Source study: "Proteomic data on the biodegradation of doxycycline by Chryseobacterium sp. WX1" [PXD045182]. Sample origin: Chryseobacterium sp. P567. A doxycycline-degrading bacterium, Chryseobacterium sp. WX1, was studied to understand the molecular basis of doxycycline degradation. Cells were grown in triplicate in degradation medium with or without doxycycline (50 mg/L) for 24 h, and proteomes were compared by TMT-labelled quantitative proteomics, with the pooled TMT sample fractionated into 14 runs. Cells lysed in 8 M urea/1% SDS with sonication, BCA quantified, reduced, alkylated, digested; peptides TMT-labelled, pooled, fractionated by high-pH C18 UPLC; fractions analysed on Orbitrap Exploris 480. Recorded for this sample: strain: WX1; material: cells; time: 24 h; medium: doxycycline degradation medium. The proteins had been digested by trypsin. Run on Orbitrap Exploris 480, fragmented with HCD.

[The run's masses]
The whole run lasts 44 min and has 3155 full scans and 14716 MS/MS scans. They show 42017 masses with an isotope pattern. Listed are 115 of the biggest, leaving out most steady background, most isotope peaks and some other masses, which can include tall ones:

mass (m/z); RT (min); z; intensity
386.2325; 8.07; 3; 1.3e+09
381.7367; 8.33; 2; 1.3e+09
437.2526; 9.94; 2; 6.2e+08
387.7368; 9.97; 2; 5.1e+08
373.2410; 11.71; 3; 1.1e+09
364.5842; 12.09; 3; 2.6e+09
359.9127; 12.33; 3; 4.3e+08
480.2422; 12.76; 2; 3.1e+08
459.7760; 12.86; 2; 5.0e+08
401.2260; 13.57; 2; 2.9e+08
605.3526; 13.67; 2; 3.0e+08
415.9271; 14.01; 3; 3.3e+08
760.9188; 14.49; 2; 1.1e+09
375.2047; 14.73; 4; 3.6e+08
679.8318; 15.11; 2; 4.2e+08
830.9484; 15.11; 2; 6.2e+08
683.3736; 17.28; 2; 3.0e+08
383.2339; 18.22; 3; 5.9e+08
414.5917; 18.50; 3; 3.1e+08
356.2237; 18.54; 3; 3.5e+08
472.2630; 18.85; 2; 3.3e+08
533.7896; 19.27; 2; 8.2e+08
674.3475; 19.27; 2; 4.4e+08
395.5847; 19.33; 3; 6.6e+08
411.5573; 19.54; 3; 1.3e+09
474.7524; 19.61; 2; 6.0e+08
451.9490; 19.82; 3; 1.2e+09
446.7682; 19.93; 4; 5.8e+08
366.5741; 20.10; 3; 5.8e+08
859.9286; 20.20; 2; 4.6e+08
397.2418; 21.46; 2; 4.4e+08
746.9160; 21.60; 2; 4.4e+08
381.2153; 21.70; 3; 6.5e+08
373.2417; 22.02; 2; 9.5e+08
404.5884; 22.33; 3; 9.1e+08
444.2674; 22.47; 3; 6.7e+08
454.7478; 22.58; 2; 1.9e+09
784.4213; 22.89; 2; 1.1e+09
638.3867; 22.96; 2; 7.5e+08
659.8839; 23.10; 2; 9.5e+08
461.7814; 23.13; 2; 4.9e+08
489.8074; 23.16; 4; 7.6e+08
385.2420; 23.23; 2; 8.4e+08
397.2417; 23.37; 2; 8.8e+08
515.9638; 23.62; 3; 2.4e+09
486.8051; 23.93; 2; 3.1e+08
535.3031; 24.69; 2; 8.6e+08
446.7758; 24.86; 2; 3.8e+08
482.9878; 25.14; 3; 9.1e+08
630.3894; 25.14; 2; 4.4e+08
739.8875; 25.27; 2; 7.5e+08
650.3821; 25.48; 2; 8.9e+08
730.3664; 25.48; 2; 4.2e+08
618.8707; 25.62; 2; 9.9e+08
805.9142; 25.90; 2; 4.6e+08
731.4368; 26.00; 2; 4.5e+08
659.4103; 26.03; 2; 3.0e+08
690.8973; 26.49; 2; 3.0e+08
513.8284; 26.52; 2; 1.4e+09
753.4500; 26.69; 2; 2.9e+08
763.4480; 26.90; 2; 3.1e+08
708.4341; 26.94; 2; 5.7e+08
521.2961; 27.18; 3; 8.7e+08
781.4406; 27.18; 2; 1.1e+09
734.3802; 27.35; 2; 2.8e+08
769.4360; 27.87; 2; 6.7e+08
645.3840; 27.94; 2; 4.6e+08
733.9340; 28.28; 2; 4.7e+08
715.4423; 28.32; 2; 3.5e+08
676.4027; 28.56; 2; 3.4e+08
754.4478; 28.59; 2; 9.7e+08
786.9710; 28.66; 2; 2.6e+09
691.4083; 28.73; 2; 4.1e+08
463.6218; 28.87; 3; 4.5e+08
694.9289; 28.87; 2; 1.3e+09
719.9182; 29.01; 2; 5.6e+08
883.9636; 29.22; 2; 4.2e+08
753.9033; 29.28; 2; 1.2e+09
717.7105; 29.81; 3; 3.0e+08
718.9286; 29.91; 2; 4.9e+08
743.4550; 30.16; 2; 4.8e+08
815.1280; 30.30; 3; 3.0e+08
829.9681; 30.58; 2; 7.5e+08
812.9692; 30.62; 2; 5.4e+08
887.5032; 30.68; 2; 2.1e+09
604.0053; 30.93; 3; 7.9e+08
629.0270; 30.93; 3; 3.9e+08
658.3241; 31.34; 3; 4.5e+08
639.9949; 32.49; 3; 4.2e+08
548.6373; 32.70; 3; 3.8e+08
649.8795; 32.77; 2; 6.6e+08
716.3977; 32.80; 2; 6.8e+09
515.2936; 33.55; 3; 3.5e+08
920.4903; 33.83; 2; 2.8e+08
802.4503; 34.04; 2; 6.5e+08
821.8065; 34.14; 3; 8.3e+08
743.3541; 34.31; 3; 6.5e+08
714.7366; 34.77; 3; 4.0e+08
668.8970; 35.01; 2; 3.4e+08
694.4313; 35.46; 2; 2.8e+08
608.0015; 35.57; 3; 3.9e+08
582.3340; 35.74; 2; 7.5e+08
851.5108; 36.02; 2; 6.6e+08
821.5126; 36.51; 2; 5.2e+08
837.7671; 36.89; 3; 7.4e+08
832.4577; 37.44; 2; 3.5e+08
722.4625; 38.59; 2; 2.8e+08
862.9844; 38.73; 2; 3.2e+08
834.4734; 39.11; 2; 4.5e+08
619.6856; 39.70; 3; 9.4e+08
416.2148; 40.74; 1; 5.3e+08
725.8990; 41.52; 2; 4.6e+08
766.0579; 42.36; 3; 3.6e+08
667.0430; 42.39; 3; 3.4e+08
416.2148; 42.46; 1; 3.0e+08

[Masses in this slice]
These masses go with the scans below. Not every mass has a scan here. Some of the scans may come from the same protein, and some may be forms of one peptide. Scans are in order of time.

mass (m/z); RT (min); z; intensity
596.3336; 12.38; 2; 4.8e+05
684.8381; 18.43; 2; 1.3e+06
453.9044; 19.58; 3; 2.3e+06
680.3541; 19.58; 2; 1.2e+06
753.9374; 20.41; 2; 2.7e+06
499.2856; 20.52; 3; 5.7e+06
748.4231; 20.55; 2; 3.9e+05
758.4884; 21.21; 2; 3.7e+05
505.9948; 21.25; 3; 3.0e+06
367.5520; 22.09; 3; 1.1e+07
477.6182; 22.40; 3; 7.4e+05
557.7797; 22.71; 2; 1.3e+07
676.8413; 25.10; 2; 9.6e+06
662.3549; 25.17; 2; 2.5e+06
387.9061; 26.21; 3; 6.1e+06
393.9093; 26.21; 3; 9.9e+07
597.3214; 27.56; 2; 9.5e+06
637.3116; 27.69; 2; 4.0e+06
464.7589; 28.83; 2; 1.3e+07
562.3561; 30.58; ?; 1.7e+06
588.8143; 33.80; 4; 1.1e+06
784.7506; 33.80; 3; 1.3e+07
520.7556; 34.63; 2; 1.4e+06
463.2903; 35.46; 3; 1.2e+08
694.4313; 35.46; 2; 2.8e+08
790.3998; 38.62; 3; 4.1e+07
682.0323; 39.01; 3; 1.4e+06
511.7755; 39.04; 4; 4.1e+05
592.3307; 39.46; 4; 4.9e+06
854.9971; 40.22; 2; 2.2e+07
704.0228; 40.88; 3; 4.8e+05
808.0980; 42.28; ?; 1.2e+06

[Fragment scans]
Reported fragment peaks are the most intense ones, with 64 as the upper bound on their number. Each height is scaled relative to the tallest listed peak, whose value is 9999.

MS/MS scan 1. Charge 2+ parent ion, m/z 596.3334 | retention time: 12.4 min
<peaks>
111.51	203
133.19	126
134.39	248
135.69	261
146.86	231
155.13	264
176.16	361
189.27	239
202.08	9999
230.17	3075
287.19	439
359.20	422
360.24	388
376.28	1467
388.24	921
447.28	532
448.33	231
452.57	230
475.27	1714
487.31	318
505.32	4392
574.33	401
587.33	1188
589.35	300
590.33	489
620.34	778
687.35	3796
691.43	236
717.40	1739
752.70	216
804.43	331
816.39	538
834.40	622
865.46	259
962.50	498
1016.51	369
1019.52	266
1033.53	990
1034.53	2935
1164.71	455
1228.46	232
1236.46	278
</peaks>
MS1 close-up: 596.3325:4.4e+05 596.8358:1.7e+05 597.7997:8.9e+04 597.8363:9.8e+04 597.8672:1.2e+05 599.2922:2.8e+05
First choice: (tmt)-GTSPN(deam)EK(tmt)
Confidence: firm, 99%
Protein: Gliding motility protein GldM (EU348_15010, A0A411DQ30, Chryseobacterium indologenes)
Fragment matches: 230.17: whole tag, 287.19: b1, 359.20: y4(2+), 360.24: a2, 376.28: y1, 388.24: b2, 447.28: a3, 475.27: b3, 487.31: y2-H2O, 505.32: y2, 587.33: parent-H2O(2+), 620.34: y3, 687.35: b5, 717.40: y4, 804.43: y5, 816.39: b6

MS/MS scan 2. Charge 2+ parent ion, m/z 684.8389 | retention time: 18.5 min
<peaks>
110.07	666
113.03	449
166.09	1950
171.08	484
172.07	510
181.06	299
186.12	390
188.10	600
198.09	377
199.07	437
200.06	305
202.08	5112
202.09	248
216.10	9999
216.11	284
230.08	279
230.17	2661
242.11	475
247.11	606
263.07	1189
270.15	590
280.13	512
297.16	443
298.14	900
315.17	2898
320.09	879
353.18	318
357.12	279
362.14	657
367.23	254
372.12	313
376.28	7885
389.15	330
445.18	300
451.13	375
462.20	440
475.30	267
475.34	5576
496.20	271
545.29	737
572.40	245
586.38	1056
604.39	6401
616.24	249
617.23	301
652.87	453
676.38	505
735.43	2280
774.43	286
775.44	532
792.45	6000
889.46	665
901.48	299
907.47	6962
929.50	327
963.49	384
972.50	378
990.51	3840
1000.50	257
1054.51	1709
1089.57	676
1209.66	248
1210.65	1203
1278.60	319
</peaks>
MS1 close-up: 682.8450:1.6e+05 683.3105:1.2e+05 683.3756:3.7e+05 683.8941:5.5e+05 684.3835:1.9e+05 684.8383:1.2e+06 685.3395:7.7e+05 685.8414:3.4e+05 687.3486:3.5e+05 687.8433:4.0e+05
First choice: TNVM(ox)DGMEVK(tmt)
Confidence: firm, 99%
Protein: 2Fe-2S iron-sulfur cluster binding domain-containing protein (EU348_14180, A0A411DPI6, Chryseobacterium indologenes)
Fragment matches: 188.10: a2, 198.09: b2-H2O, 199.07: b2-NH3, 216.10: b2, 230.17: whole tag, 247.11: internal VM(ox), 263.07: internal M(ox)D, 297.16: b3-H2O, 298.14: b3-NH3, 315.17: b3, 320.09: internal M(ox)DG, 362.14: internal VM(ox)D, 376.28: y1, 445.18: b4-NH3, 451.13: internal M(ox)DGM, 462.20: b4, 475.34: y2, 586.38: y3-H2O, 604.39: y3, 616.24: b6-H2O, 617.23: b6-NH3, 735.43: y4, 774.43: y5-H2O, 792.45: y5, 889.46: y6-H2O, 907.47: y6, 990.51: y7-CH4SO, 1054.51: y7, 1089.57: y8-CH4SO

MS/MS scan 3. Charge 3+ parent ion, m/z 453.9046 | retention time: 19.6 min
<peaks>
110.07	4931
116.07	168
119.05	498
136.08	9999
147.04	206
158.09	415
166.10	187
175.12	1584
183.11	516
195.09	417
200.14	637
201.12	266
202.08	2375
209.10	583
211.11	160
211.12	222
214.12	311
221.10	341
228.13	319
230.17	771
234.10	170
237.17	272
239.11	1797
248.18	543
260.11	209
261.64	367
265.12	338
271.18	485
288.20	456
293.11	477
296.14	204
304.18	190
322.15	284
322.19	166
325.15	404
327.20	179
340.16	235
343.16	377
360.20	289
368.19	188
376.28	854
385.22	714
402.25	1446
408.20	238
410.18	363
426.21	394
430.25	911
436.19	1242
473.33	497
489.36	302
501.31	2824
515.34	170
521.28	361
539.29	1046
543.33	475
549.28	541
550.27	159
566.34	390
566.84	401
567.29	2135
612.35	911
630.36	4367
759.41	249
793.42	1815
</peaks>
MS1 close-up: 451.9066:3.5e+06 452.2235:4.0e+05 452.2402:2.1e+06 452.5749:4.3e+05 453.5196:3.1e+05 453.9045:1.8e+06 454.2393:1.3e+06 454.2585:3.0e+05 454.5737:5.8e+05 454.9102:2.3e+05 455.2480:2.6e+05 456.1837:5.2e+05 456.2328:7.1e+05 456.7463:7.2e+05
First choice: HTTNIYEVNIR
Confidence: firm, 99%
Protein: 1,4-alpha-glucan branching protein (AOB46_20695, A0A0N0ZUE2, Chryseobacterium indologenes)
Fragment matches: 110.07: immonium H, 136.08: immonium Y, 158.09: y1-NH3, 175.12: y1, 200.14: internal NI-CO, 211.12: a2, 214.12: internal VN, 221.10: b2-H2O, 228.13: internal NI, 239.11: b2, 265.12: internal YE-CO, 271.18: y2-NH3, 288.20: y2, 293.11: internal YE, 322.15: b3-H2O, 325.15: internal EVN-H2O, 327.20: internal VNI, 340.16: b3, 343.16: internal EVN, 385.22: y3-NH3, 402.25: y3, 436.19: b4-H2O, 501.31: y4, 539.29: a5, 549.28: b5-H2O, 567.29: b5, 612.35: y5-H2O, 630.36: y5, 793.42: y6

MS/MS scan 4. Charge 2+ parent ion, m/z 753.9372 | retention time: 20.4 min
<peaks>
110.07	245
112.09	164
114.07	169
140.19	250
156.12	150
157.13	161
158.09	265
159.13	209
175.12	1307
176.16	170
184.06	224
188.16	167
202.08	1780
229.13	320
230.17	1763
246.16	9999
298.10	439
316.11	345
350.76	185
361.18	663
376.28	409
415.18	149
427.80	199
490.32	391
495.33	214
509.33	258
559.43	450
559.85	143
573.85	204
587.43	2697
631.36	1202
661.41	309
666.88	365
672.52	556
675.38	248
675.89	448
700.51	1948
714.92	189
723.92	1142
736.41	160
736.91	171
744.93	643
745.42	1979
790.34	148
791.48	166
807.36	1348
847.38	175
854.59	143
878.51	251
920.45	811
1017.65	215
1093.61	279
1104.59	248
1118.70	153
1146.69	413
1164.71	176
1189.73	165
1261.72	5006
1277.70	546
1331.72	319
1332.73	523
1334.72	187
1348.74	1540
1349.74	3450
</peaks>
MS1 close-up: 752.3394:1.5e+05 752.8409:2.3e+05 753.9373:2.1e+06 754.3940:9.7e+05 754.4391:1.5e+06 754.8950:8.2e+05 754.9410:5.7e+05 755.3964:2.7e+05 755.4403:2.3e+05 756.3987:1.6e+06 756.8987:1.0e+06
First choice: (tmt)-K(tmt)LPGYEDAR
Confidence: firm, 99%
Protein: Acyltransferase (EU348_17400, A0A411DRA2, Chryseobacterium indologenes)
Fragment matches: 112.09: immonium R-NH3, 158.09: y1-NH3, 175.12: y1, 229.13: y2-NH3, 230.17: whole tag, 246.16: y2, 298.10: internal EDA-H2O, 316.11: internal EDA, 361.18: y3, 427.80: b4(2+), 509.33: b5(2+), 559.43: a1, 573.85: b6(2+), 587.43: b1, 631.36: b7(2+), 666.88: b8(2+), 672.52: a2, 700.51: b2, 744.93: parent-H2O(2+), 745.42: parent-NH3(2+), 790.34: y7-NH3, 807.36: y7, 854.59: b4, 920.45: y8, 1017.65: b5, 1118.70: a6, 1146.69: b6, 1261.72: b7

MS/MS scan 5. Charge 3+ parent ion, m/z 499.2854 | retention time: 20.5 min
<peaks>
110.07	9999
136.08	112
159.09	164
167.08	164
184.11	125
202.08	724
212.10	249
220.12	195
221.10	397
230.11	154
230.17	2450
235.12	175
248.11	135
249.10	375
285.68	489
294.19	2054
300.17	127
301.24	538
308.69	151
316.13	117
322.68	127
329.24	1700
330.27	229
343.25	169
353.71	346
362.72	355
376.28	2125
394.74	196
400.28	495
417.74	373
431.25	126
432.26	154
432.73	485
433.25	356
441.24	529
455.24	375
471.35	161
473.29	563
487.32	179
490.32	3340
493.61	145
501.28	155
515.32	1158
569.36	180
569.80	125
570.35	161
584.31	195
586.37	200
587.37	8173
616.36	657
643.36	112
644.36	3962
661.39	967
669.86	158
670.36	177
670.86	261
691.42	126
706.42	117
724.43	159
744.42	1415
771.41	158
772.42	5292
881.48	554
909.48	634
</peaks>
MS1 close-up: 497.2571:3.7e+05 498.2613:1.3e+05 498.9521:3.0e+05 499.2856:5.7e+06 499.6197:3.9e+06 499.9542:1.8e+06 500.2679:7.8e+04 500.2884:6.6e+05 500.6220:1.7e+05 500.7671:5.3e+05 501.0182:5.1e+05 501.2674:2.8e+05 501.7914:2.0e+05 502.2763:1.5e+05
First choice: (tmt)-VWEQHPNK(tmt)
Confidence: firm, 99%
Protein: N-acetyltransferase (EG352_00555, A0AAD0YQC6, Chryseobacterium indologenes)
Fragment matches: 110.07: immonium H, 159.09: immonium W, 184.11: internal PN-CO, 212.10: internal PN, 230.17: whole tag, 235.12: internal HP, 285.68: y3-NH3(2+), 294.19: y3(2+), 301.24: a1, 316.13: internal WE, 329.24: b1, 362.72: y4(2+), 376.28: y1, 455.24: b5(2+), 473.29: y2-NH3, 487.32: a2, 490.32: y2, 493.61: parent-NH3(3+), 515.32: b2, 569.36: y3-H2O, 570.35: y3-NH3, 584.31: y7(2+), 587.37: y3, 616.36: a3, 644.36: b3, 706.42: y4-H2O, 724.43: y4, 744.42: a4, 772.42: b4, 881.48: a5, 909.48: b5

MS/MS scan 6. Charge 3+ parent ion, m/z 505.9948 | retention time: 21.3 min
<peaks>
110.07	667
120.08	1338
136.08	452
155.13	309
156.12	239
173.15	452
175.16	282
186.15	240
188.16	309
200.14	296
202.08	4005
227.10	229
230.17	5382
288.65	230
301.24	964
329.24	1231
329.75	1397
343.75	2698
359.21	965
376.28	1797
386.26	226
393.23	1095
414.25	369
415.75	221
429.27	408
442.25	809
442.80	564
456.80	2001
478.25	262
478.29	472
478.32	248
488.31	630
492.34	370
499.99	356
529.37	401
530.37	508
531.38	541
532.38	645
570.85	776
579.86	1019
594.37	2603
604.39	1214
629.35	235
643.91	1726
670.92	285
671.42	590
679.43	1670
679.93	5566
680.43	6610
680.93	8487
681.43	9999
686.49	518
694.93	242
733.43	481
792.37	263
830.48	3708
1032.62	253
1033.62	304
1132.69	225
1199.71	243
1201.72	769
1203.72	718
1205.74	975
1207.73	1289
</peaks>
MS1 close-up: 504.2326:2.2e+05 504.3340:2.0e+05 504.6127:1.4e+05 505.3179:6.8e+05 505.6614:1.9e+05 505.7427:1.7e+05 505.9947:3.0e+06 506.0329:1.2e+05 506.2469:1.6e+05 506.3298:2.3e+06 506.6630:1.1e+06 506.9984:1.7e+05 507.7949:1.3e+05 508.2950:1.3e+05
First choice: (tmt)-VK(tmt)PEVEK(tmt)
Confidence: good, 95%
Protein: PglZ domain-containing protein (EU348_04975, A0A411DJM0, Chryseobacterium indologenes)
Fragment matches: 230.17: whole tag, 301.24: a1, 329.24: b1, 343.75: b2(2+), 376.28: y1, 415.75: y5(2+), 456.80: b4(2+), 499.99: parent-H2O(3+), 570.85: b6(2+), 594.37: y6(2+), 604.39: y3, 686.49: b2, 733.43: y4, 830.48: y5

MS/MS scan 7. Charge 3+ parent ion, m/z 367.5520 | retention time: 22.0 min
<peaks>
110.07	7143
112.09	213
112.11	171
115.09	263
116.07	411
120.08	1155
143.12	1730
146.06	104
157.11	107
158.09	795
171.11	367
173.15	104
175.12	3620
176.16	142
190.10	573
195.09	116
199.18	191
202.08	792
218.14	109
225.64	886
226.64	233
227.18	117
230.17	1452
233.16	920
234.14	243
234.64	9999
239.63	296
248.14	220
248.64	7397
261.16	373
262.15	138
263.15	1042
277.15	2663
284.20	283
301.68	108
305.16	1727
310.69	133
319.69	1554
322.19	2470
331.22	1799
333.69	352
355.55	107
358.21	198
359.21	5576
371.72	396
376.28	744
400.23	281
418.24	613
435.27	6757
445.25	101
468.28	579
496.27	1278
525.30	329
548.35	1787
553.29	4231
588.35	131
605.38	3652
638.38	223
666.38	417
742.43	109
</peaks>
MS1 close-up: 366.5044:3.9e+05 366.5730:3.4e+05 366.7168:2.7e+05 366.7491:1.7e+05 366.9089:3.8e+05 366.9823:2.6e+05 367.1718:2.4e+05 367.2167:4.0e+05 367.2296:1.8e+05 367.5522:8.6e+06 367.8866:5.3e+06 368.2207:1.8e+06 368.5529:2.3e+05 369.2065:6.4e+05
First choice: (tmt)-EHGILFR
Confidence: firm, 99%
Protein: 2Fe-2S iron-sulfur cluster binding domain-containing protein (EU348_14180, A0A411DPI6, Chryseobacterium indologenes)
Fragment matches: 110.07: immonium H, 112.09: immonium R-NH3, 120.08: immonium F, 143.12: internal GI-CO, 157.11: y1-H2O, 158.09: y1-NH3, 171.11: internal GI, 175.12: y1, 195.09: internal HG, 199.18: internal IL-CO, 218.14: y3(2+), 227.18: internal IL, 230.17: whole tag, 233.16: internal LF-CO, 239.63: b2-H2O(2+), 248.64: b2(2+), 261.16: internal LF, 277.15: b3(2+), 284.20: internal GIL, 305.16: y2-NH3, 322.19: y2, 331.22: a1, 333.69: b4(2+), 359.21: b1, 371.72: y6(2+), 418.24: y3-NH3, 435.27: y3, 468.28: a2, 496.27: b2, 525.30: a3, 548.35: y4, 553.29: b3, 588.35: y5-NH3, 605.38: y5, 638.38: a4, 666.38: b4, 742.43: y6

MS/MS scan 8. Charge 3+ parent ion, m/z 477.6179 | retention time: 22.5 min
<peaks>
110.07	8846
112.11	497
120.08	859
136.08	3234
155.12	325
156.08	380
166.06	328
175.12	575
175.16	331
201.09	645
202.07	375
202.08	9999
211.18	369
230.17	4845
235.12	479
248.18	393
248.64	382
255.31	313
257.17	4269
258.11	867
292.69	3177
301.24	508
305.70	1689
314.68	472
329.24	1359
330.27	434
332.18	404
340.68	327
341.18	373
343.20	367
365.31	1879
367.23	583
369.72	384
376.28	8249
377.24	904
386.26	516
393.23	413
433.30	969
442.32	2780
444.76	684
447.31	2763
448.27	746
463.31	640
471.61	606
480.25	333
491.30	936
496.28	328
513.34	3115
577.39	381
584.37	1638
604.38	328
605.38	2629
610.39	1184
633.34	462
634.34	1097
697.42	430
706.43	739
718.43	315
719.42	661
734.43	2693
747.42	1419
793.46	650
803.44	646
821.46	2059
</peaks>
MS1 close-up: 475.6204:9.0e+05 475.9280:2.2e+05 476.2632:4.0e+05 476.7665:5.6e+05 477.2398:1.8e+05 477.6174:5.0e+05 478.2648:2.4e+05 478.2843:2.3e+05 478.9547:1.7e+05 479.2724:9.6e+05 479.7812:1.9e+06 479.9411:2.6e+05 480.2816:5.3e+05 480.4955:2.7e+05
First choice: (tmt)-VLYESPHK(tmt)
Confidence: firm, 99%
Protein: Ribosomal RNA small subunit methyltransferase I (rsmI, A0A1Z3W690, Chryseobacterium indologenes)
Fragment matches: 110.07: immonium H, 136.08: immonium Y, 230.17: whole tag, 235.12: internal PH, 257.17: y2(2+), 301.24: a1, 305.70: y3(2+), 329.24: b1, 376.28: y1, 442.32: b2, 471.61: parent-H2O(3+), 513.34: y2, 577.39: a3, 605.38: b3, 610.39: y3, 697.42: y4, 706.43: a4, 734.43: b4, 793.46: a5, 803.44: b5-H2O, 821.46: b5

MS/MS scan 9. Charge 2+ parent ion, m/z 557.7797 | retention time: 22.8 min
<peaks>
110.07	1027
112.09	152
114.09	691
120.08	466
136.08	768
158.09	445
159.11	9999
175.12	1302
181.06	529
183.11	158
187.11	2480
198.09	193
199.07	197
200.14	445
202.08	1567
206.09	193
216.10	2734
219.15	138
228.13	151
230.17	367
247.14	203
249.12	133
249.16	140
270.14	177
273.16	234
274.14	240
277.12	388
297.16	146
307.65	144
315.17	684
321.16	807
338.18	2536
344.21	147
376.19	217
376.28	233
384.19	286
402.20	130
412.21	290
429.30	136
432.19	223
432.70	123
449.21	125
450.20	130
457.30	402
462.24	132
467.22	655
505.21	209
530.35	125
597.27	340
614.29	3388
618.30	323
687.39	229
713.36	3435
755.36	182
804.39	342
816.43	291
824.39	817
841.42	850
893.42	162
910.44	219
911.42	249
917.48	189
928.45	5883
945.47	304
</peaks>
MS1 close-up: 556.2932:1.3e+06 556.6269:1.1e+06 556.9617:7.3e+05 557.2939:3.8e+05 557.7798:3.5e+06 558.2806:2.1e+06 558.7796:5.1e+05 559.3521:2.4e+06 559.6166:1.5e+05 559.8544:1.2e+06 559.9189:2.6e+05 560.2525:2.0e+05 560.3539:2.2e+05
First choice: SVSQVFEYR
Confidence: firm, 99%
Protein: a variant or close relative of Gliding motility protein GldM (EU348_15010, A0A411DQ30, Chryseobacterium indologenes)
Fragment matches: 112.09: immonium R-NH3, 120.08: immonium F, 136.08: immonium Y, 158.09: y1-NH3, 159.11: a2, 175.12: y1, 187.11: b2, 198.09: internal SQ-H2O, 200.14: internal QV-CO, 216.10: internal SQ, 219.15: internal VF-CO, 228.13: internal QV, 247.14: internal VF, 249.12: internal FE-CO, 274.14: b3, 277.12: internal FE, 297.16: internal VSQ-H2O, 307.65: y4(2+), 315.17: internal VSQ, 321.16: y2-NH3, 338.18: y2, 376.19: internal VFE, 384.19: b4-H2O, 402.20: b4, 412.21: y6-H2O(2+), 449.21: y3-H2O, 450.20: y3-NH3, 462.24: internal SQVF, 467.22: y3, 597.27: y4-NH3, 614.29: y4, 713.36: y5, 824.39: y6-NH3, 841.42: y6, 910.44: y7-H2O, 911.42: y7-NH3, 928.45: y7

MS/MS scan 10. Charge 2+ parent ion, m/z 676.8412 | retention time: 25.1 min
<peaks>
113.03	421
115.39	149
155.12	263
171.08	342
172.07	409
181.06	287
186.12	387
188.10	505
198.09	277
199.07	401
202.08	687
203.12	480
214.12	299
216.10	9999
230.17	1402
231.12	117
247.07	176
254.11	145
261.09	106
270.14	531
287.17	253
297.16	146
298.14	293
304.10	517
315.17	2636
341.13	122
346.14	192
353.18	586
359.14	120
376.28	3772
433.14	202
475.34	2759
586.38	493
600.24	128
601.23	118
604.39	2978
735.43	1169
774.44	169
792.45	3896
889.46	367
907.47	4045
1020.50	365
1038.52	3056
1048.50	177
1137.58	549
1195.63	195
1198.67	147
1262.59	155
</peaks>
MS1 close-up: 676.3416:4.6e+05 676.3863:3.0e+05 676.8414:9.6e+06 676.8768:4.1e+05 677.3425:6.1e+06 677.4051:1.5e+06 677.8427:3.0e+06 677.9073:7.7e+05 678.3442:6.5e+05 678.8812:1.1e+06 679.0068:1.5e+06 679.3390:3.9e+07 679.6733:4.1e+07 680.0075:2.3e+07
Relative to scan 2, this peptide measures about 16.00 Da lighter. Recurring here: scan 2's b2, b3, y1, y2, y3, y4, y5 and y6. Moved by the same mass: scan 2's y7 to 1038.52.
First choice: TNVMDGMEVK(tmt)
Confidence: firm, 99%
Protein: 2Fe-2S iron-sulfur cluster binding domain-containing protein (EU348_14180, A0A411DPI6, Chryseobacterium indologenes)
Fragment matches: 186.12: internal NV-CO, 188.10: a2, 198.09: b2-H2O, 199.07: b2-NH3, 203.12: internal VM-CO, 214.12: internal NV, 216.10: b2, 230.17: whole tag, 231.12: internal VM, 247.07: internal MD, 261.09: internal ME, 287.17: a3, 297.16: b3-H2O, 298.14: b3-NH3, 304.10: internal MDG, 315.17: b3, 346.14: internal VMD, 376.28: y1, 433.14: internal DGME, 475.34: y2, 586.38: y3-H2O, 600.24: b6-H2O, 601.23: b6-NH3, 604.39: y3, 735.43: y4, 774.44: y5-H2O, 792.45: y5, 889.46: y6-H2O, 907.47: y6, 1020.50: y7-H2O, 1038.52: y7, 1137.58: y8

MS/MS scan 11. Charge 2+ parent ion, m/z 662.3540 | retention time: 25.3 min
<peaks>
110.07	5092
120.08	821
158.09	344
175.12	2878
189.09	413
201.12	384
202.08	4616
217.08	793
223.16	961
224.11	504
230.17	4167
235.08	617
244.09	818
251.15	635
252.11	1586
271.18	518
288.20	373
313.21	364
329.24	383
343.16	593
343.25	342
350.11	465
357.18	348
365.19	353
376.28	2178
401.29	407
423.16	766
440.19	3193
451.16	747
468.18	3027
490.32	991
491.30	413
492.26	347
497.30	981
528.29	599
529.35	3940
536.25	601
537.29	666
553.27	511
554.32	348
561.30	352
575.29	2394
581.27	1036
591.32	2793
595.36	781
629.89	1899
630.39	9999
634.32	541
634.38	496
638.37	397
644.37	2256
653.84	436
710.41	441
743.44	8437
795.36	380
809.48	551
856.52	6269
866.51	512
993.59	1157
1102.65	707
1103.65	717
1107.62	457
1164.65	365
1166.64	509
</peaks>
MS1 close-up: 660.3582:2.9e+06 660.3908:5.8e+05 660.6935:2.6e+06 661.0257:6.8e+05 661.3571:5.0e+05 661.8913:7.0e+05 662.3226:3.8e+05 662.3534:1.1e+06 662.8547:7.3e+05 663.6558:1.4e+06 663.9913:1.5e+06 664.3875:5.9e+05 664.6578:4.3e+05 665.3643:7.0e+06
First choice: TDNHIVDQLIR
Confidence: firm, 99%
Protein: PglZ domain-containing protein (EU348_04975, A0A411DJM0, Chryseobacterium indologenes)
Fragment matches: 110.07: immonium H, 158.09: y1-NH3, 175.12: y1, 189.09: a2, 217.08: b2, 223.16: internal HI-CO, 224.11: internal NH-CO, 244.09: internal DQ, 251.15: internal HI, 252.11: internal NH, 271.18: y2-NH3, 288.20: y2, 343.16: internal VDQ, 357.18: internal DQL, 365.19: internal NHI, 401.29: y3, 440.19: a4, 451.16: b4-NH3, 468.18: b4, 497.30: y8(2+), 529.35: y4, 553.27: a5, 554.32: y9(2+), 581.27: b5, 644.37: y5, 653.84: parent-NH3(2+), 743.44: y6, 795.36: b7, 856.52: y7, 993.59: y8, 1107.62: y9

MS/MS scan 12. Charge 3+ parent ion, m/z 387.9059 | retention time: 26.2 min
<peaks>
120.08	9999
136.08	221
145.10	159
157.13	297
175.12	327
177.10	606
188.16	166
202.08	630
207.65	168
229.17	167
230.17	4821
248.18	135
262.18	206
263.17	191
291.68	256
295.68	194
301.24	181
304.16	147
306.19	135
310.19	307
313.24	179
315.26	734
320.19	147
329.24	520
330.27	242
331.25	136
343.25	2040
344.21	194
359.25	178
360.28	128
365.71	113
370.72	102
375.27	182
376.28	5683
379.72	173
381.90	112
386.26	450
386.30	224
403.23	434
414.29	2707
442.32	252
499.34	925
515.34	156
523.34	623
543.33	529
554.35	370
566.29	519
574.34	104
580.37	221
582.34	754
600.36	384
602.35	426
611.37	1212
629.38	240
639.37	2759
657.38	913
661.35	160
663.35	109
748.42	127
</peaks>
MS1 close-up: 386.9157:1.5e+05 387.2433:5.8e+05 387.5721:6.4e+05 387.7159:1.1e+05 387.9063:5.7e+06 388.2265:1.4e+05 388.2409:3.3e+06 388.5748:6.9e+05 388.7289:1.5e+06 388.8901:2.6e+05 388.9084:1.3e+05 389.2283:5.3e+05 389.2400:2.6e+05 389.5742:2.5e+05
First choice: unidentified

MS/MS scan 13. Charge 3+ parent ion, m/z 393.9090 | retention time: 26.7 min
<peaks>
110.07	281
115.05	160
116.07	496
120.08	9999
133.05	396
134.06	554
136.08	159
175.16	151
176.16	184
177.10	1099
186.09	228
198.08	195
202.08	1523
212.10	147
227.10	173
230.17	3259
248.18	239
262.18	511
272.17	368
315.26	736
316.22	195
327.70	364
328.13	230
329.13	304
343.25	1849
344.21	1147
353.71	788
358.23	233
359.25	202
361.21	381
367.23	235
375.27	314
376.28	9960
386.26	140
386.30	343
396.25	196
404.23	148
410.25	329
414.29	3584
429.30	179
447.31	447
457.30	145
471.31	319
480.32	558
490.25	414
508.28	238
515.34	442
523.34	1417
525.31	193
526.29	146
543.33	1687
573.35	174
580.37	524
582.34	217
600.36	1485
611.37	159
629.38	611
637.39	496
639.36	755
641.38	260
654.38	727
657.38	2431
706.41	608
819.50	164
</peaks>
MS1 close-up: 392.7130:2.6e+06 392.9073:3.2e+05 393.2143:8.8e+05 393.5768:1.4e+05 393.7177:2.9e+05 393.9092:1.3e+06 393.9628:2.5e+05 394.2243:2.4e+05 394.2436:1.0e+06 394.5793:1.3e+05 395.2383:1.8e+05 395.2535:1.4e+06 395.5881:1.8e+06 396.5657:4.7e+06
First choice: (tmt)-IAEGGFK(tmt)
Confidence: firm, 98%
Protein: Nucleoside diphosphate kinase (ndk, A0A0N0IW66, Chryseobacterium indologenes)
Fragment matches: 115.05: internal GG, 120.08: immonium F, 230.17: whole tag, 262.18: y2(2+), 315.26: a1, 343.25: b1, 359.25: y1-NH3, 376.28: y1, 386.30: a2, 414.29: b2, 515.34: a3, 523.34: y2, 543.33: b3, 580.37: y3, 582.34: b4-H2O, 600.36: b4, 629.38: a5, 637.39: y4, 639.36: b5-H2O, 657.38: b5

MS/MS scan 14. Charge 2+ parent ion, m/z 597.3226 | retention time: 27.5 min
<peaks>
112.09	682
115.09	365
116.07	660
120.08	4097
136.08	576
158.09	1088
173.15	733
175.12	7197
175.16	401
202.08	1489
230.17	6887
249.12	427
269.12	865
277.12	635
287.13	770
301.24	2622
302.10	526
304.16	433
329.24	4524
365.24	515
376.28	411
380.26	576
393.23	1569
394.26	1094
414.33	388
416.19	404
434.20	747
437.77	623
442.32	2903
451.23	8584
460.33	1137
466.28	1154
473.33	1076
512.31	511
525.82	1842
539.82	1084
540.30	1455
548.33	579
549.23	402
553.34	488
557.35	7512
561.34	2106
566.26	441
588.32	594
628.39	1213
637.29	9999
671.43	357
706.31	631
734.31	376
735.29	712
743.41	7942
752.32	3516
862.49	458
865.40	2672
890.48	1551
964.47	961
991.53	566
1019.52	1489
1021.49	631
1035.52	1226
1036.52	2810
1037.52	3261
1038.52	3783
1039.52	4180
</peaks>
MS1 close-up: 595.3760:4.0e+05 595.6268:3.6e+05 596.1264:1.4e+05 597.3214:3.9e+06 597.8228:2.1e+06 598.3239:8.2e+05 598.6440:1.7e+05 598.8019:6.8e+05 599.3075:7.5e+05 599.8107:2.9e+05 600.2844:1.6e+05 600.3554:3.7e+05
First choice: (tmt)-VLN(deam)ADFER
Confidence: firm, 99%
Protein: PglZ domain-containing protein (EU348_04975, A0A411DJM0, Chryseobacterium indologenes)
Fragment matches: 112.09: immonium R-NH3, 120.08: immonium F, 158.09: y1-NH3, 175.12: y1, 230.17: whole tag, 249.12: internal FE-CO, 277.12: internal FE, 287.13: y2-NH3, 301.24: a1, 302.10: internal N(deam)AD, 304.16: y2, 329.24: b1, 414.33: a2, 434.20: y3-NH3, 442.32: b2, 451.23: y3, 549.23: y4-NH3, 557.35: b3, 566.26: y4, 588.32: parent-H2O(2+), 628.39: b4, 637.29: y5, 734.31: y6-H2O, 735.29: y6-NH3, 743.41: b5, 752.32: y6, 862.49: a6, 865.40: y7, 890.48: b6, 991.53: a7, 1019.52: b7

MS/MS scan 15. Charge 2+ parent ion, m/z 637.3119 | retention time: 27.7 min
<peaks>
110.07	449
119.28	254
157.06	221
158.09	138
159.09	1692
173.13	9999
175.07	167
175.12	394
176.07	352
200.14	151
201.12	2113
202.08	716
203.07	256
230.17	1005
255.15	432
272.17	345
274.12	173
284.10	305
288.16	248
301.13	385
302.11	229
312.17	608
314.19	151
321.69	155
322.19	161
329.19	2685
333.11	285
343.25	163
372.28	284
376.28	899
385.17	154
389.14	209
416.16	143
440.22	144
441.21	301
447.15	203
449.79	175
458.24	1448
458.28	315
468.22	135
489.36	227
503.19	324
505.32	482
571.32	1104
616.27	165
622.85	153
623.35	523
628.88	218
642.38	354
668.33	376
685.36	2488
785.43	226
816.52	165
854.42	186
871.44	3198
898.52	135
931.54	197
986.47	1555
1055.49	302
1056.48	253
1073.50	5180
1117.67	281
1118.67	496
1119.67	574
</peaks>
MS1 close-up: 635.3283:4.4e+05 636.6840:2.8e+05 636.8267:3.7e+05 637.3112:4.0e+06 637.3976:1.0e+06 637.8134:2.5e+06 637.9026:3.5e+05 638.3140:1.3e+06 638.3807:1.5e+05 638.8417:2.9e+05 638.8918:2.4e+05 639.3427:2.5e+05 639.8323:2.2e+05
First choice: SLSDWNIEGPR
Confidence: firm, 99%
Protein: 2Fe-2S iron-sulfur cluster binding domain-containing protein (EU348_14180, A0A411DPI6, Chryseobacterium indologenes)
Fragment matches: 158.09: y1-NH3, 159.09: immonium W, 173.13: a2, 175.07: internal SD-CO, 175.12: y1, 201.12: b2, 203.07: internal SD, 255.15: y2-NH3, 272.17: y2, 274.12: internal DW-CO, 288.16: b3, 301.13: internal WN, 302.11: internal DW, 312.17: y3-NH3, 329.19: y3, 385.17: b4-H2O, 389.14: internal SDW, 416.16: internal DWN, 440.22: y4-H2O, 441.21: y4-NH3, 458.24: y4, 503.19: internal SDWN, 571.32: y5, 668.33: y6-NH3, 685.36: y6, 854.42: y7-NH3, 871.44: y7, 986.47: y8, 1055.49: y9-H2O, 1056.48: y9-NH3, 1073.50: y9

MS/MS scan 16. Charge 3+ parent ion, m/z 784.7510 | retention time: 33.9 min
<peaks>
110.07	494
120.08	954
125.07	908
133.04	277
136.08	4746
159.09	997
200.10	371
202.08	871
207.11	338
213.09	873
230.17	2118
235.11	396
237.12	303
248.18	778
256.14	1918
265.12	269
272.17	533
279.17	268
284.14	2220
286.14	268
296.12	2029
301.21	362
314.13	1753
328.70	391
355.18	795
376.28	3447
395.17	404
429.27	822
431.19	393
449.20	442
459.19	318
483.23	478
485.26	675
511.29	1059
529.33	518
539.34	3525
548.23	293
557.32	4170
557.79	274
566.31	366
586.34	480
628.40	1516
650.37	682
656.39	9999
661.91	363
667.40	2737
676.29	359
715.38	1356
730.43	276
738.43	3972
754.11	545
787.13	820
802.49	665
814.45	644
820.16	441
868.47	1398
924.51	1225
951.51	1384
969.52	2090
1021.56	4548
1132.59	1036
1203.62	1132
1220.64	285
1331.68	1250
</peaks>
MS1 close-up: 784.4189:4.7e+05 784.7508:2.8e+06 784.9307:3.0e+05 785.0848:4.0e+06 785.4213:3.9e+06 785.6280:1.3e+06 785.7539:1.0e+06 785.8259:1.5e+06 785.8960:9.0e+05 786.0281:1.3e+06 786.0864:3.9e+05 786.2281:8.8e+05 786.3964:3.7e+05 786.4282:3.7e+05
First choice: (tmt)-AQQVPDTYAQPWAQYK(tmt)
Confidence: firm, 99%
Protein: Gliding motility protein GldM (EU348_15010, A0A411DQ30, Chryseobacterium indologenes)
Fragment matches: 136.08: immonium Y, 159.09: immonium W, 200.10: internal AQ, 207.11: internal YA-CO, 213.09: internal PD, 230.17: whole tag, 235.11: internal YA, 237.12: internal TY-CO, 256.14: internal PW-CO, 265.12: internal TY, 284.14: internal PW, 296.12: internal PDT-H2O, 301.21: b1, 314.13: internal PDT, 355.18: internal PWA, 376.28: y1, 429.27: b2, 483.23: internal AQPW, 511.29: y6(2+), 529.33: a3, 539.34: y2, 548.23: internal PDTYA, 557.32: b3, 628.40: a4, 650.37: y3-NH3, 656.39: b4, 667.40: y3, 676.29: internal PDTYAQ, 738.43: y4, 868.47: b6, 924.51: y5, 951.51: b7-H2O, 969.52: b7, 1021.56: y6, 1132.59: b8, 1203.62: b9, 1331.68: b10

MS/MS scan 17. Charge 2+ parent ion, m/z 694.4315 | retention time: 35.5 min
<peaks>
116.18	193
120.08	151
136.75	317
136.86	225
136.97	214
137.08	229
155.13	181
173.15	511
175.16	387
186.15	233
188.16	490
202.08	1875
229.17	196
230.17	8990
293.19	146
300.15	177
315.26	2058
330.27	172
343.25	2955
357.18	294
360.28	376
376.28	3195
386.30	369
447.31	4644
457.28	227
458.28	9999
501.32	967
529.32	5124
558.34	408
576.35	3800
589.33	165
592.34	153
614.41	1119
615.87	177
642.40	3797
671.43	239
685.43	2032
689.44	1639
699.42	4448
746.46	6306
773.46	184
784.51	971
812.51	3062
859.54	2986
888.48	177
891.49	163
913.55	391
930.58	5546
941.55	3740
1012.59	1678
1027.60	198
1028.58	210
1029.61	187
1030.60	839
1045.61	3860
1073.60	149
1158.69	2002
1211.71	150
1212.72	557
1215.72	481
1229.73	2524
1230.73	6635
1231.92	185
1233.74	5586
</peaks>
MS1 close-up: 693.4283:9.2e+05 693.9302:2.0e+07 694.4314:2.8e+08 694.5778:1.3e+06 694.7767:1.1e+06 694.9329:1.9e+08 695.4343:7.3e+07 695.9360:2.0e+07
First choice: (tmt)-LDALGIEAK(tmt)
Confidence: firm, 99%
Protein: Probable transcriptional regulatory protein EU348_11985 (EU348_11985, A0A411DNE0, Chryseobacterium indologenes)
Fragment matches: 230.17: whole tag, 300.15: internal DAL, 315.26: a1, 343.25: b1, 357.18: internal DALG, 376.28: y1, 447.31: y2, 457.28: y7-NH3(2+), 458.28: b2, 501.32: a3, 529.32: b3, 558.34: y3-H2O, 576.35: y3, 614.41: a4, 642.40: b4, 671.43: y4-H2O, 685.43: parent-H2O(2+), 689.44: y4, 699.42: b5, 746.46: y5, 784.51: a6, 812.51: b6, 859.54: y6, 913.55: y7-NH3, 930.58: y7, 941.55: b7, 1012.59: b8, 1027.60: y8-H2O, 1028.58: y8-NH3, 1045.61: y8

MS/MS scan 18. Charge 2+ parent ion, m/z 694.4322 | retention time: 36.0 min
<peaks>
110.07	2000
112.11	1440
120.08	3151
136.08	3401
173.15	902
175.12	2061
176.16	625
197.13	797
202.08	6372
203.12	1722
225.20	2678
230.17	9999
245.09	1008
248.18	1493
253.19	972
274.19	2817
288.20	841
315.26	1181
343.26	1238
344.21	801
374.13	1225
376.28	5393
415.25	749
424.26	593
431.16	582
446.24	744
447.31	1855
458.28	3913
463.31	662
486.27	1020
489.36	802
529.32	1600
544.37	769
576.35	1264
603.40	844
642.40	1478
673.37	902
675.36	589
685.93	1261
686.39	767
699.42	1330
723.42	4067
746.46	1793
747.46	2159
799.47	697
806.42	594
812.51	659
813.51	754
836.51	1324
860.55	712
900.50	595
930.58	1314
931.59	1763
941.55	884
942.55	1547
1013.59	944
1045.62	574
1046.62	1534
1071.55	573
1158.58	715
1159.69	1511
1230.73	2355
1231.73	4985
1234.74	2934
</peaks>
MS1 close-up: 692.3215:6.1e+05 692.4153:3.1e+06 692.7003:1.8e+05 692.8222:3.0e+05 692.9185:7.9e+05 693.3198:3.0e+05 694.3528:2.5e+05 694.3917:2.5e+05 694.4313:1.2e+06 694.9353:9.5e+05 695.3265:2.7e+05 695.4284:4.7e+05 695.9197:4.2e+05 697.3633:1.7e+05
Same precursor as scan 17. The peaks in common include scan 17's b6, b7, y1, y2, y3, y5, y7 and y8.
First choice: (tmt)-LDALGIEAK(tmt)
Confidence: firm, 99%
Protein: Probable transcriptional regulatory protein EU348_11985 (EU348_11985, A0A411DNE0, Chryseobacterium indologenes)
Fragment matches: 230.17: whole tag, 315.26: a1, 343.26: b1, 376.28: y1, 447.31: y2, 458.28: b2, 529.32: b3, 576.35: y3, 642.40: b4, 685.93: parent-NH3(2+), 699.42: b5, 746.46: y5, 812.51: b6, 930.58: y7, 941.55: b7, 1045.62: y8

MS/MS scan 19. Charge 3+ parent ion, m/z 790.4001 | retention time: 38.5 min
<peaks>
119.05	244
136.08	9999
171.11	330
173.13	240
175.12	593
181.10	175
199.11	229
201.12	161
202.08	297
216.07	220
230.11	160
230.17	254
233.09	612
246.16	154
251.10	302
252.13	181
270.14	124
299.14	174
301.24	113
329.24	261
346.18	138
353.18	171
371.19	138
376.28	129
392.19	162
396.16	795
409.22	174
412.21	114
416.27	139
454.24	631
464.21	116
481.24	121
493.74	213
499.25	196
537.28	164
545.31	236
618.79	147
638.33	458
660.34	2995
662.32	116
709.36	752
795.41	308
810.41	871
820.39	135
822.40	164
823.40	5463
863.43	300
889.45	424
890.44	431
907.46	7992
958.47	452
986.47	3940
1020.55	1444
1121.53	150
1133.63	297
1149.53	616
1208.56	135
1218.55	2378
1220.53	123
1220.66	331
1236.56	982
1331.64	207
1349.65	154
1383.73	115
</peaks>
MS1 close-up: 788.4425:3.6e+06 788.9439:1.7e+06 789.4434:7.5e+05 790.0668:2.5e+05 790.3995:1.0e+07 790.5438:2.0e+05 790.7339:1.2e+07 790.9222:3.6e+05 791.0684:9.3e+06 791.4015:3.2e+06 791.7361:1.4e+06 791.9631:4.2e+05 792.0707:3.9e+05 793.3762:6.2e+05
First choice: (tmt)-VSEDYYYSILPTATQYAR
Confidence: firm, 99%
Protein: a variant or close relative of PglZ domain-containing protein (EU348_04975, A0A411DJM0, Chryseobacterium indologenes)
Fragment matches: 136.08: immonium Y, 171.11: internal PT-CO, 173.13: internal SI-CO, 175.12: y1, 181.10: internal PT-H2O, 199.11: internal PT, 201.12: internal SI, 230.11: internal TQ, 230.17: whole tag, 233.09: internal YS-H2O, 246.16: y2, 251.10: internal YS, 252.13: internal PTA-H2O, 270.14: internal PTA, 301.24: a1, 329.24: b1, 346.18: y6-H2O(2+), 371.19: internal PTAT, 392.19: y3-NH3, 409.22: y3, 416.27: b2, 454.24: y8(2+), 464.21: internal ATQY, 499.25: internal PTATQ, 537.28: y4, 545.31: b3, 638.33: y5, 660.34: b4, 709.36: y6, 795.41: a5, 810.41: y7, 823.40: b5, 889.45: y8-H2O, 890.44: y8-NH3, 907.46: y8, 958.47: a6, 986.47: b6, 1020.55: y9, 1121.53: a7, 1133.63: y10, 1149.53: b7, 1208.56: a8, 1218.55: b8-H2O, 1220.66: y11, 1236.56: b8, 1331.64: b9-H2O, 1349.65: b9, 1383.73: y12

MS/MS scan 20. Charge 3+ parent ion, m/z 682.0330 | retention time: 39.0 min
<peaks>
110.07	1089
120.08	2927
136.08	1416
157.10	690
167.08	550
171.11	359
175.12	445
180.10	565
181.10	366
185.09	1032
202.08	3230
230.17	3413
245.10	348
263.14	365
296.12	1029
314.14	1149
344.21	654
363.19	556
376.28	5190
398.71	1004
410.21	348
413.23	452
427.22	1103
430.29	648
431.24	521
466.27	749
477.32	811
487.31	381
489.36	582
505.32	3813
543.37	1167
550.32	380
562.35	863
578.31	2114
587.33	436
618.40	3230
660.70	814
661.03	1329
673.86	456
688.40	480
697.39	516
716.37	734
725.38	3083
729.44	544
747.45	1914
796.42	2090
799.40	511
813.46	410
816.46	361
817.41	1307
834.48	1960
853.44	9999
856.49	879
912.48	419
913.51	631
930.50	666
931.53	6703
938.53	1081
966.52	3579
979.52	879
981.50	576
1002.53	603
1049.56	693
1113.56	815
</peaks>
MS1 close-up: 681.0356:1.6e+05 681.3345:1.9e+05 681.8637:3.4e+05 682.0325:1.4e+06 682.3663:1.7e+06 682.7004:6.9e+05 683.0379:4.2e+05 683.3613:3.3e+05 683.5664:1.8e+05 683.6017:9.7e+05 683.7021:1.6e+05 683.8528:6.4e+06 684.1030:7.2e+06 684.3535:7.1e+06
First choice: (tmt)-NSFFAGLM(ox)PSEIEK(tmt)
Confidence: firm, 99%
Protein: PglZ domain-containing protein (EU348_04975, A0A411DJM0, Chryseobacterium indologenes)
Fragment matches: 120.08: immonium F, 157.10: internal PS-CO, 167.08: internal PS-H2O, 171.11: internal GL, 185.09: internal PS, 230.17: whole tag, 245.10: internal M(ox)P, 296.12: internal PSE-H2O, 314.14: internal PSE, 344.21: b1, 376.28: y1, 431.24: b2, 466.27: y6(2+), 487.31: y2-H2O, 505.32: y2, 550.32: a3, 578.31: b3, 587.33: y8-H2O(2+), 618.40: y3, 660.70: parent-CH4SO(3+), 661.03: parent-CH4SO(3+) 13C, 697.39: a4, 725.38: b4, 729.44: y4-H2O, 747.45: y4, 796.42: b5, 816.46: y5-H2O, 834.48: y5, 853.44: b6, 913.51: y6-H2O, 931.53: y6, 938.53: a7, 966.52: b7, 1049.56: b8-CH4SO, 1113.56: b8

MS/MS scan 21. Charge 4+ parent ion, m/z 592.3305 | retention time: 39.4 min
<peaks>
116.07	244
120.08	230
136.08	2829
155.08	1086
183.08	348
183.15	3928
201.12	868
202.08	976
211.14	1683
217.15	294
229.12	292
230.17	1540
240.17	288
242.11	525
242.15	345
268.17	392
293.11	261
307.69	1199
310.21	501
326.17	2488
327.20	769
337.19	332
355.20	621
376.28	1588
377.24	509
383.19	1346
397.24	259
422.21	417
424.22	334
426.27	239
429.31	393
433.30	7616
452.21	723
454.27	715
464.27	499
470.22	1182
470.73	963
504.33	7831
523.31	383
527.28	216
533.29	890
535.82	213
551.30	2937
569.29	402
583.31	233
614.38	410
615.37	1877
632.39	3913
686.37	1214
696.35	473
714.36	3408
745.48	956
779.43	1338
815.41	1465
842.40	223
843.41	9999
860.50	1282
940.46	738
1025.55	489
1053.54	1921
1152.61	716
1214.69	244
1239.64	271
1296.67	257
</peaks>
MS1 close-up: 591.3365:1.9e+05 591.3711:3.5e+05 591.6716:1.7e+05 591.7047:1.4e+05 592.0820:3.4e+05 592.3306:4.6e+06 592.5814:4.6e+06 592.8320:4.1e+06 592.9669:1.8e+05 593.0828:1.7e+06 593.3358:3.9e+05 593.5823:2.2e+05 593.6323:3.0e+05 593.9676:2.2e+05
First choice: unidentified

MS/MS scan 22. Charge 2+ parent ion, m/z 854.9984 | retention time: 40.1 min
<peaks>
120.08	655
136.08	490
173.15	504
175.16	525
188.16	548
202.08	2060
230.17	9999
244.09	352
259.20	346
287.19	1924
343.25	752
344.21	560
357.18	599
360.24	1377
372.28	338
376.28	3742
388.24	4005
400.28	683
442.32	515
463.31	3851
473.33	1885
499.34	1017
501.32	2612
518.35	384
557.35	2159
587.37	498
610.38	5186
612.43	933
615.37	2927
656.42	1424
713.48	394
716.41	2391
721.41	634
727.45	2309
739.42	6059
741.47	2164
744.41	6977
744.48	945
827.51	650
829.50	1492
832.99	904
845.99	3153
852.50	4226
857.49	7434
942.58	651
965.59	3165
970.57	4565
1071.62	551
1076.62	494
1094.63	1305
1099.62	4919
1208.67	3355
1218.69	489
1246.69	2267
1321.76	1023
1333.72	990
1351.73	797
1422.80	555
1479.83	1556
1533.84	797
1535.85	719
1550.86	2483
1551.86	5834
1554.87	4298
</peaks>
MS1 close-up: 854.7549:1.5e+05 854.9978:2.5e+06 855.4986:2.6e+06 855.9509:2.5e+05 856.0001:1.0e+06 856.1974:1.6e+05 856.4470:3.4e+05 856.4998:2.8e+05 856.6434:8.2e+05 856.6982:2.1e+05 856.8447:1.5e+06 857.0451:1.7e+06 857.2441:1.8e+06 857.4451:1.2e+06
First choice: (tmt)-GTINELIEFSK(tmt)
Confidence: firm, 99%
Protein: Ribosomal RNA small subunit methyltransferase I (rsmI, A0A1Z3W690, Chryseobacterium indologenes)
Fragment matches: 120.08: immonium F, 230.17: whole tag, 244.09: internal NE, 259.20: a1, 287.19: b1, 357.18: internal INE, 360.24: a2, 376.28: y1, 388.24: b2, 463.31: y2, 473.33: a3, 501.32: b3, 587.37: a4, 610.38: y3, 615.37: b4, 716.41: a5, 721.41: y4-H2O, 739.42: y4, 744.41: b5, 829.50: a6, 845.99: parent-H2O(2+), 852.50: y5, 857.49: b6, 942.58: a7, 965.59: y6, 970.57: b7, 1071.62: a8, 1076.62: y7-H2O, 1094.63: y7, 1099.62: b8, 1208.67: y8, 1218.69: a9, 1246.69: b9, 1321.76: y9, 1333.72: b10, 1422.80: y10

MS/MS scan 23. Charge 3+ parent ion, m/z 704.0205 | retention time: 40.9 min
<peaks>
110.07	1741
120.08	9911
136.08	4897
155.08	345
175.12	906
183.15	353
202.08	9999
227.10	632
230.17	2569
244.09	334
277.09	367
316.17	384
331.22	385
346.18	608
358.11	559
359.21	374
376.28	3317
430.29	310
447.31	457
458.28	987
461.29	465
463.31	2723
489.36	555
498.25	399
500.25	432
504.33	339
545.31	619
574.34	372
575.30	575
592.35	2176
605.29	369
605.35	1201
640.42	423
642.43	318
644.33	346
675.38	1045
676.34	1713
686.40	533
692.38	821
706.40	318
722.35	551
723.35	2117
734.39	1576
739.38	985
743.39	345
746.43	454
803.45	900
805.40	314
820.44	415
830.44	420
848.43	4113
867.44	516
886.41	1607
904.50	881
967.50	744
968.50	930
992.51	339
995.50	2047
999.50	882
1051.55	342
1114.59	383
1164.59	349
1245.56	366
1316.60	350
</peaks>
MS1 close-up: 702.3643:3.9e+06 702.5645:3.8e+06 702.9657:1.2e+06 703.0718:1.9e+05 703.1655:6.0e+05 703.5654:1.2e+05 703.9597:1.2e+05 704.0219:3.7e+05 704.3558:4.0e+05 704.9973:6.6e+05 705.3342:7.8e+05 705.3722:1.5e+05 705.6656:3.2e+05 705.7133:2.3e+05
First choice: (tmt)-EVFESFFQGAM(ox)ESK(tmt)
Confidence: firm, 99%
Protein: N-acetyltransferase (EG352_00555, A0AAD0YQC6, Chryseobacterium indologenes)
Fragment matches: 120.08: immonium F, 230.17: whole tag, 331.22: a1, 359.21: b1, 376.28: y1, 430.29: a2, 458.28: b2, 463.31: y2, 498.25: y7(2+), 574.34: y3-H2O, 592.35: y3, 605.35: b3, 675.38: y4-CH4SO, 706.40: a4, 734.39: b4, 739.38: y4, 746.43: y5-CH4SO, 803.45: y6-CH4SO, 867.44: y6, 995.50: y7

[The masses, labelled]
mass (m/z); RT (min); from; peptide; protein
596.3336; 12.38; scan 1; (tmt)-GTSPN(deam)EK(tmt); Gliding motility protein GldM (A0A411DQ30)
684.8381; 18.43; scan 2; TNVM(ox)DGMEVK(tmt); 2Fe-2S iron-sulfur cluster binding domain-containing protein (A0A411DPI6)
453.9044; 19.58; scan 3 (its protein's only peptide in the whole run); HTTNIYEVNIR; 1,4-alpha-glucan branching protein (A0A0N0ZUE2) (rests on one peptide)
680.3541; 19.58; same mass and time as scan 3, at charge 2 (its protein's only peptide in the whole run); HTTNIYEVNIR; 1,4-alpha-glucan branching protein (A0A0N0ZUE2) (rests on one peptide)
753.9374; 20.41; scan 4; (tmt)-K(tmt)LPGYEDAR; Acyltransferase (A0A411DRA2)
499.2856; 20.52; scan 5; (tmt)-VWEQHPNK(tmt); N-acetyltransferase (A0AAD0YQC6)
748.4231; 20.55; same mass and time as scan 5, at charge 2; (tmt)-VWEQHPNK(tmt); N-acetyltransferase (A0AAD0YQC6)
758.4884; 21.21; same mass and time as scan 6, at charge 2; (tmt)-VK(tmt)PEVEK(tmt); PglZ domain-containing protein (A0A411DJM0)
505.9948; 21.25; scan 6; (tmt)-VK(tmt)PEVEK(tmt); PglZ domain-containing protein (A0A411DJM0)
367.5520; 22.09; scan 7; (tmt)-EHGILFR; 2Fe-2S iron-sulfur cluster binding domain-containing protein (A0A411DPI6)
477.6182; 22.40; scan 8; (tmt)-VLYESPHK(tmt); rsmI
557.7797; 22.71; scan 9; SVSQVFEYR; a variant or close relative of Gliding motility protein GldM (A0A411DQ30)
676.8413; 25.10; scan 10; TNVMDGMEVK(tmt); 2Fe-2S iron-sulfur cluster binding domain-containing protein (A0A411DPI6)
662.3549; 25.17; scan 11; TDNHIVDQLIR; PglZ domain-containing protein (A0A411DJM0)
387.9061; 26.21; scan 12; no label; -
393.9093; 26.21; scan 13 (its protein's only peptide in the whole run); (tmt)-IAEGGFK(tmt); ndk (rests on one peptide)
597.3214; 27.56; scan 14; (tmt)-VLN(deam)ADFER; PglZ domain-containing protein (A0A411DJM0)
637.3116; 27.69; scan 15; SLSDWNIEGPR; 2Fe-2S iron-sulfur cluster binding domain-containing protein (A0A411DPI6)
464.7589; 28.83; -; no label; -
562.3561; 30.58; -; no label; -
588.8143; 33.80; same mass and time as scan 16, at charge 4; (tmt)-AQQVPDTYAQPWAQYK(tmt); Gliding motility protein GldM (A0A411DQ30)
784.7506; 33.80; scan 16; (tmt)-AQQVPDTYAQPWAQYK(tmt); Gliding motility protein GldM (A0A411DQ30)
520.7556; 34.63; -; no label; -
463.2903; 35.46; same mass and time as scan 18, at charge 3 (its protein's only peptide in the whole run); (tmt)-LDALGIEAK(tmt); Probable transcriptional regulatory protein EU348_11985 (A0A411DNE0) (rests on one peptide)
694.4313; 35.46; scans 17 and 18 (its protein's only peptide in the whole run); (tmt)-LDALGIEAK(tmt); Probable transcriptional regulatory protein EU348_11985 (A0A411DNE0) (rests on one peptide)
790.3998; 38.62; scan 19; (tmt)-VSEDYYYSILPTATQYAR; a variant or close relative of PglZ domain-containing protein (A0A411DJM0)
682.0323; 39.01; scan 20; (tmt)-NSFFAGLM(ox)PSEIEK(tmt); PglZ domain-containing protein (A0A411DJM0)
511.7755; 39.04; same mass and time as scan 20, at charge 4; (tmt)-NSFFAGLM(ox)PSEIEK(tmt); PglZ domain-containing protein (A0A411DJM0)
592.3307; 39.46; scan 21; no label; -
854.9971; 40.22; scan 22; (tmt)-GTINELIEFSK(tmt); rsmI
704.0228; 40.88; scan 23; (tmt)-EVFESFFQGAM(ox)ESK(tmt); N-acetyltransferase (A0AAD0YQC6)
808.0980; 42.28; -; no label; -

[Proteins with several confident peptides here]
- Scans 1, 9 and 16: 3 peptides of Gliding motility protein GldM (EU348_15010, A0A411DQ30, Chryseobacterium indologenes) or of its close relatives.
- Scans 2, 7, 10 and 15: 3 peptides of 2Fe-2S iron-sulfur cluster binding domain-containing protein (EU348_14180, A0A411DPI6, Chryseobacterium indologenes). These scans cover residues 81-90, 182-188 and 285-295 of its 332 residues.
- Scans 5 and 23: 2 peptides of N-acetyltransferase (EG352_00555, A0AAD0YQC6, Chryseobacterium indologenes). These scans cover residues 36-43 and 49-62 of its 178 residues.
- Scans 6, 11, 14, 19 and 20: 5 peptides of PglZ domain-containing protein (EU348_04975, A0A411DJM0, Chryseobacterium indologenes) or of its close relatives.
- Scans 8 and 22: 2 peptides of Ribosomal RNA small subunit methyltransferase I (rsmI, A0A1Z3W690, Chryseobacterium indologenes). These scans cover residues 157-164 and 198-208 of its 224 residues.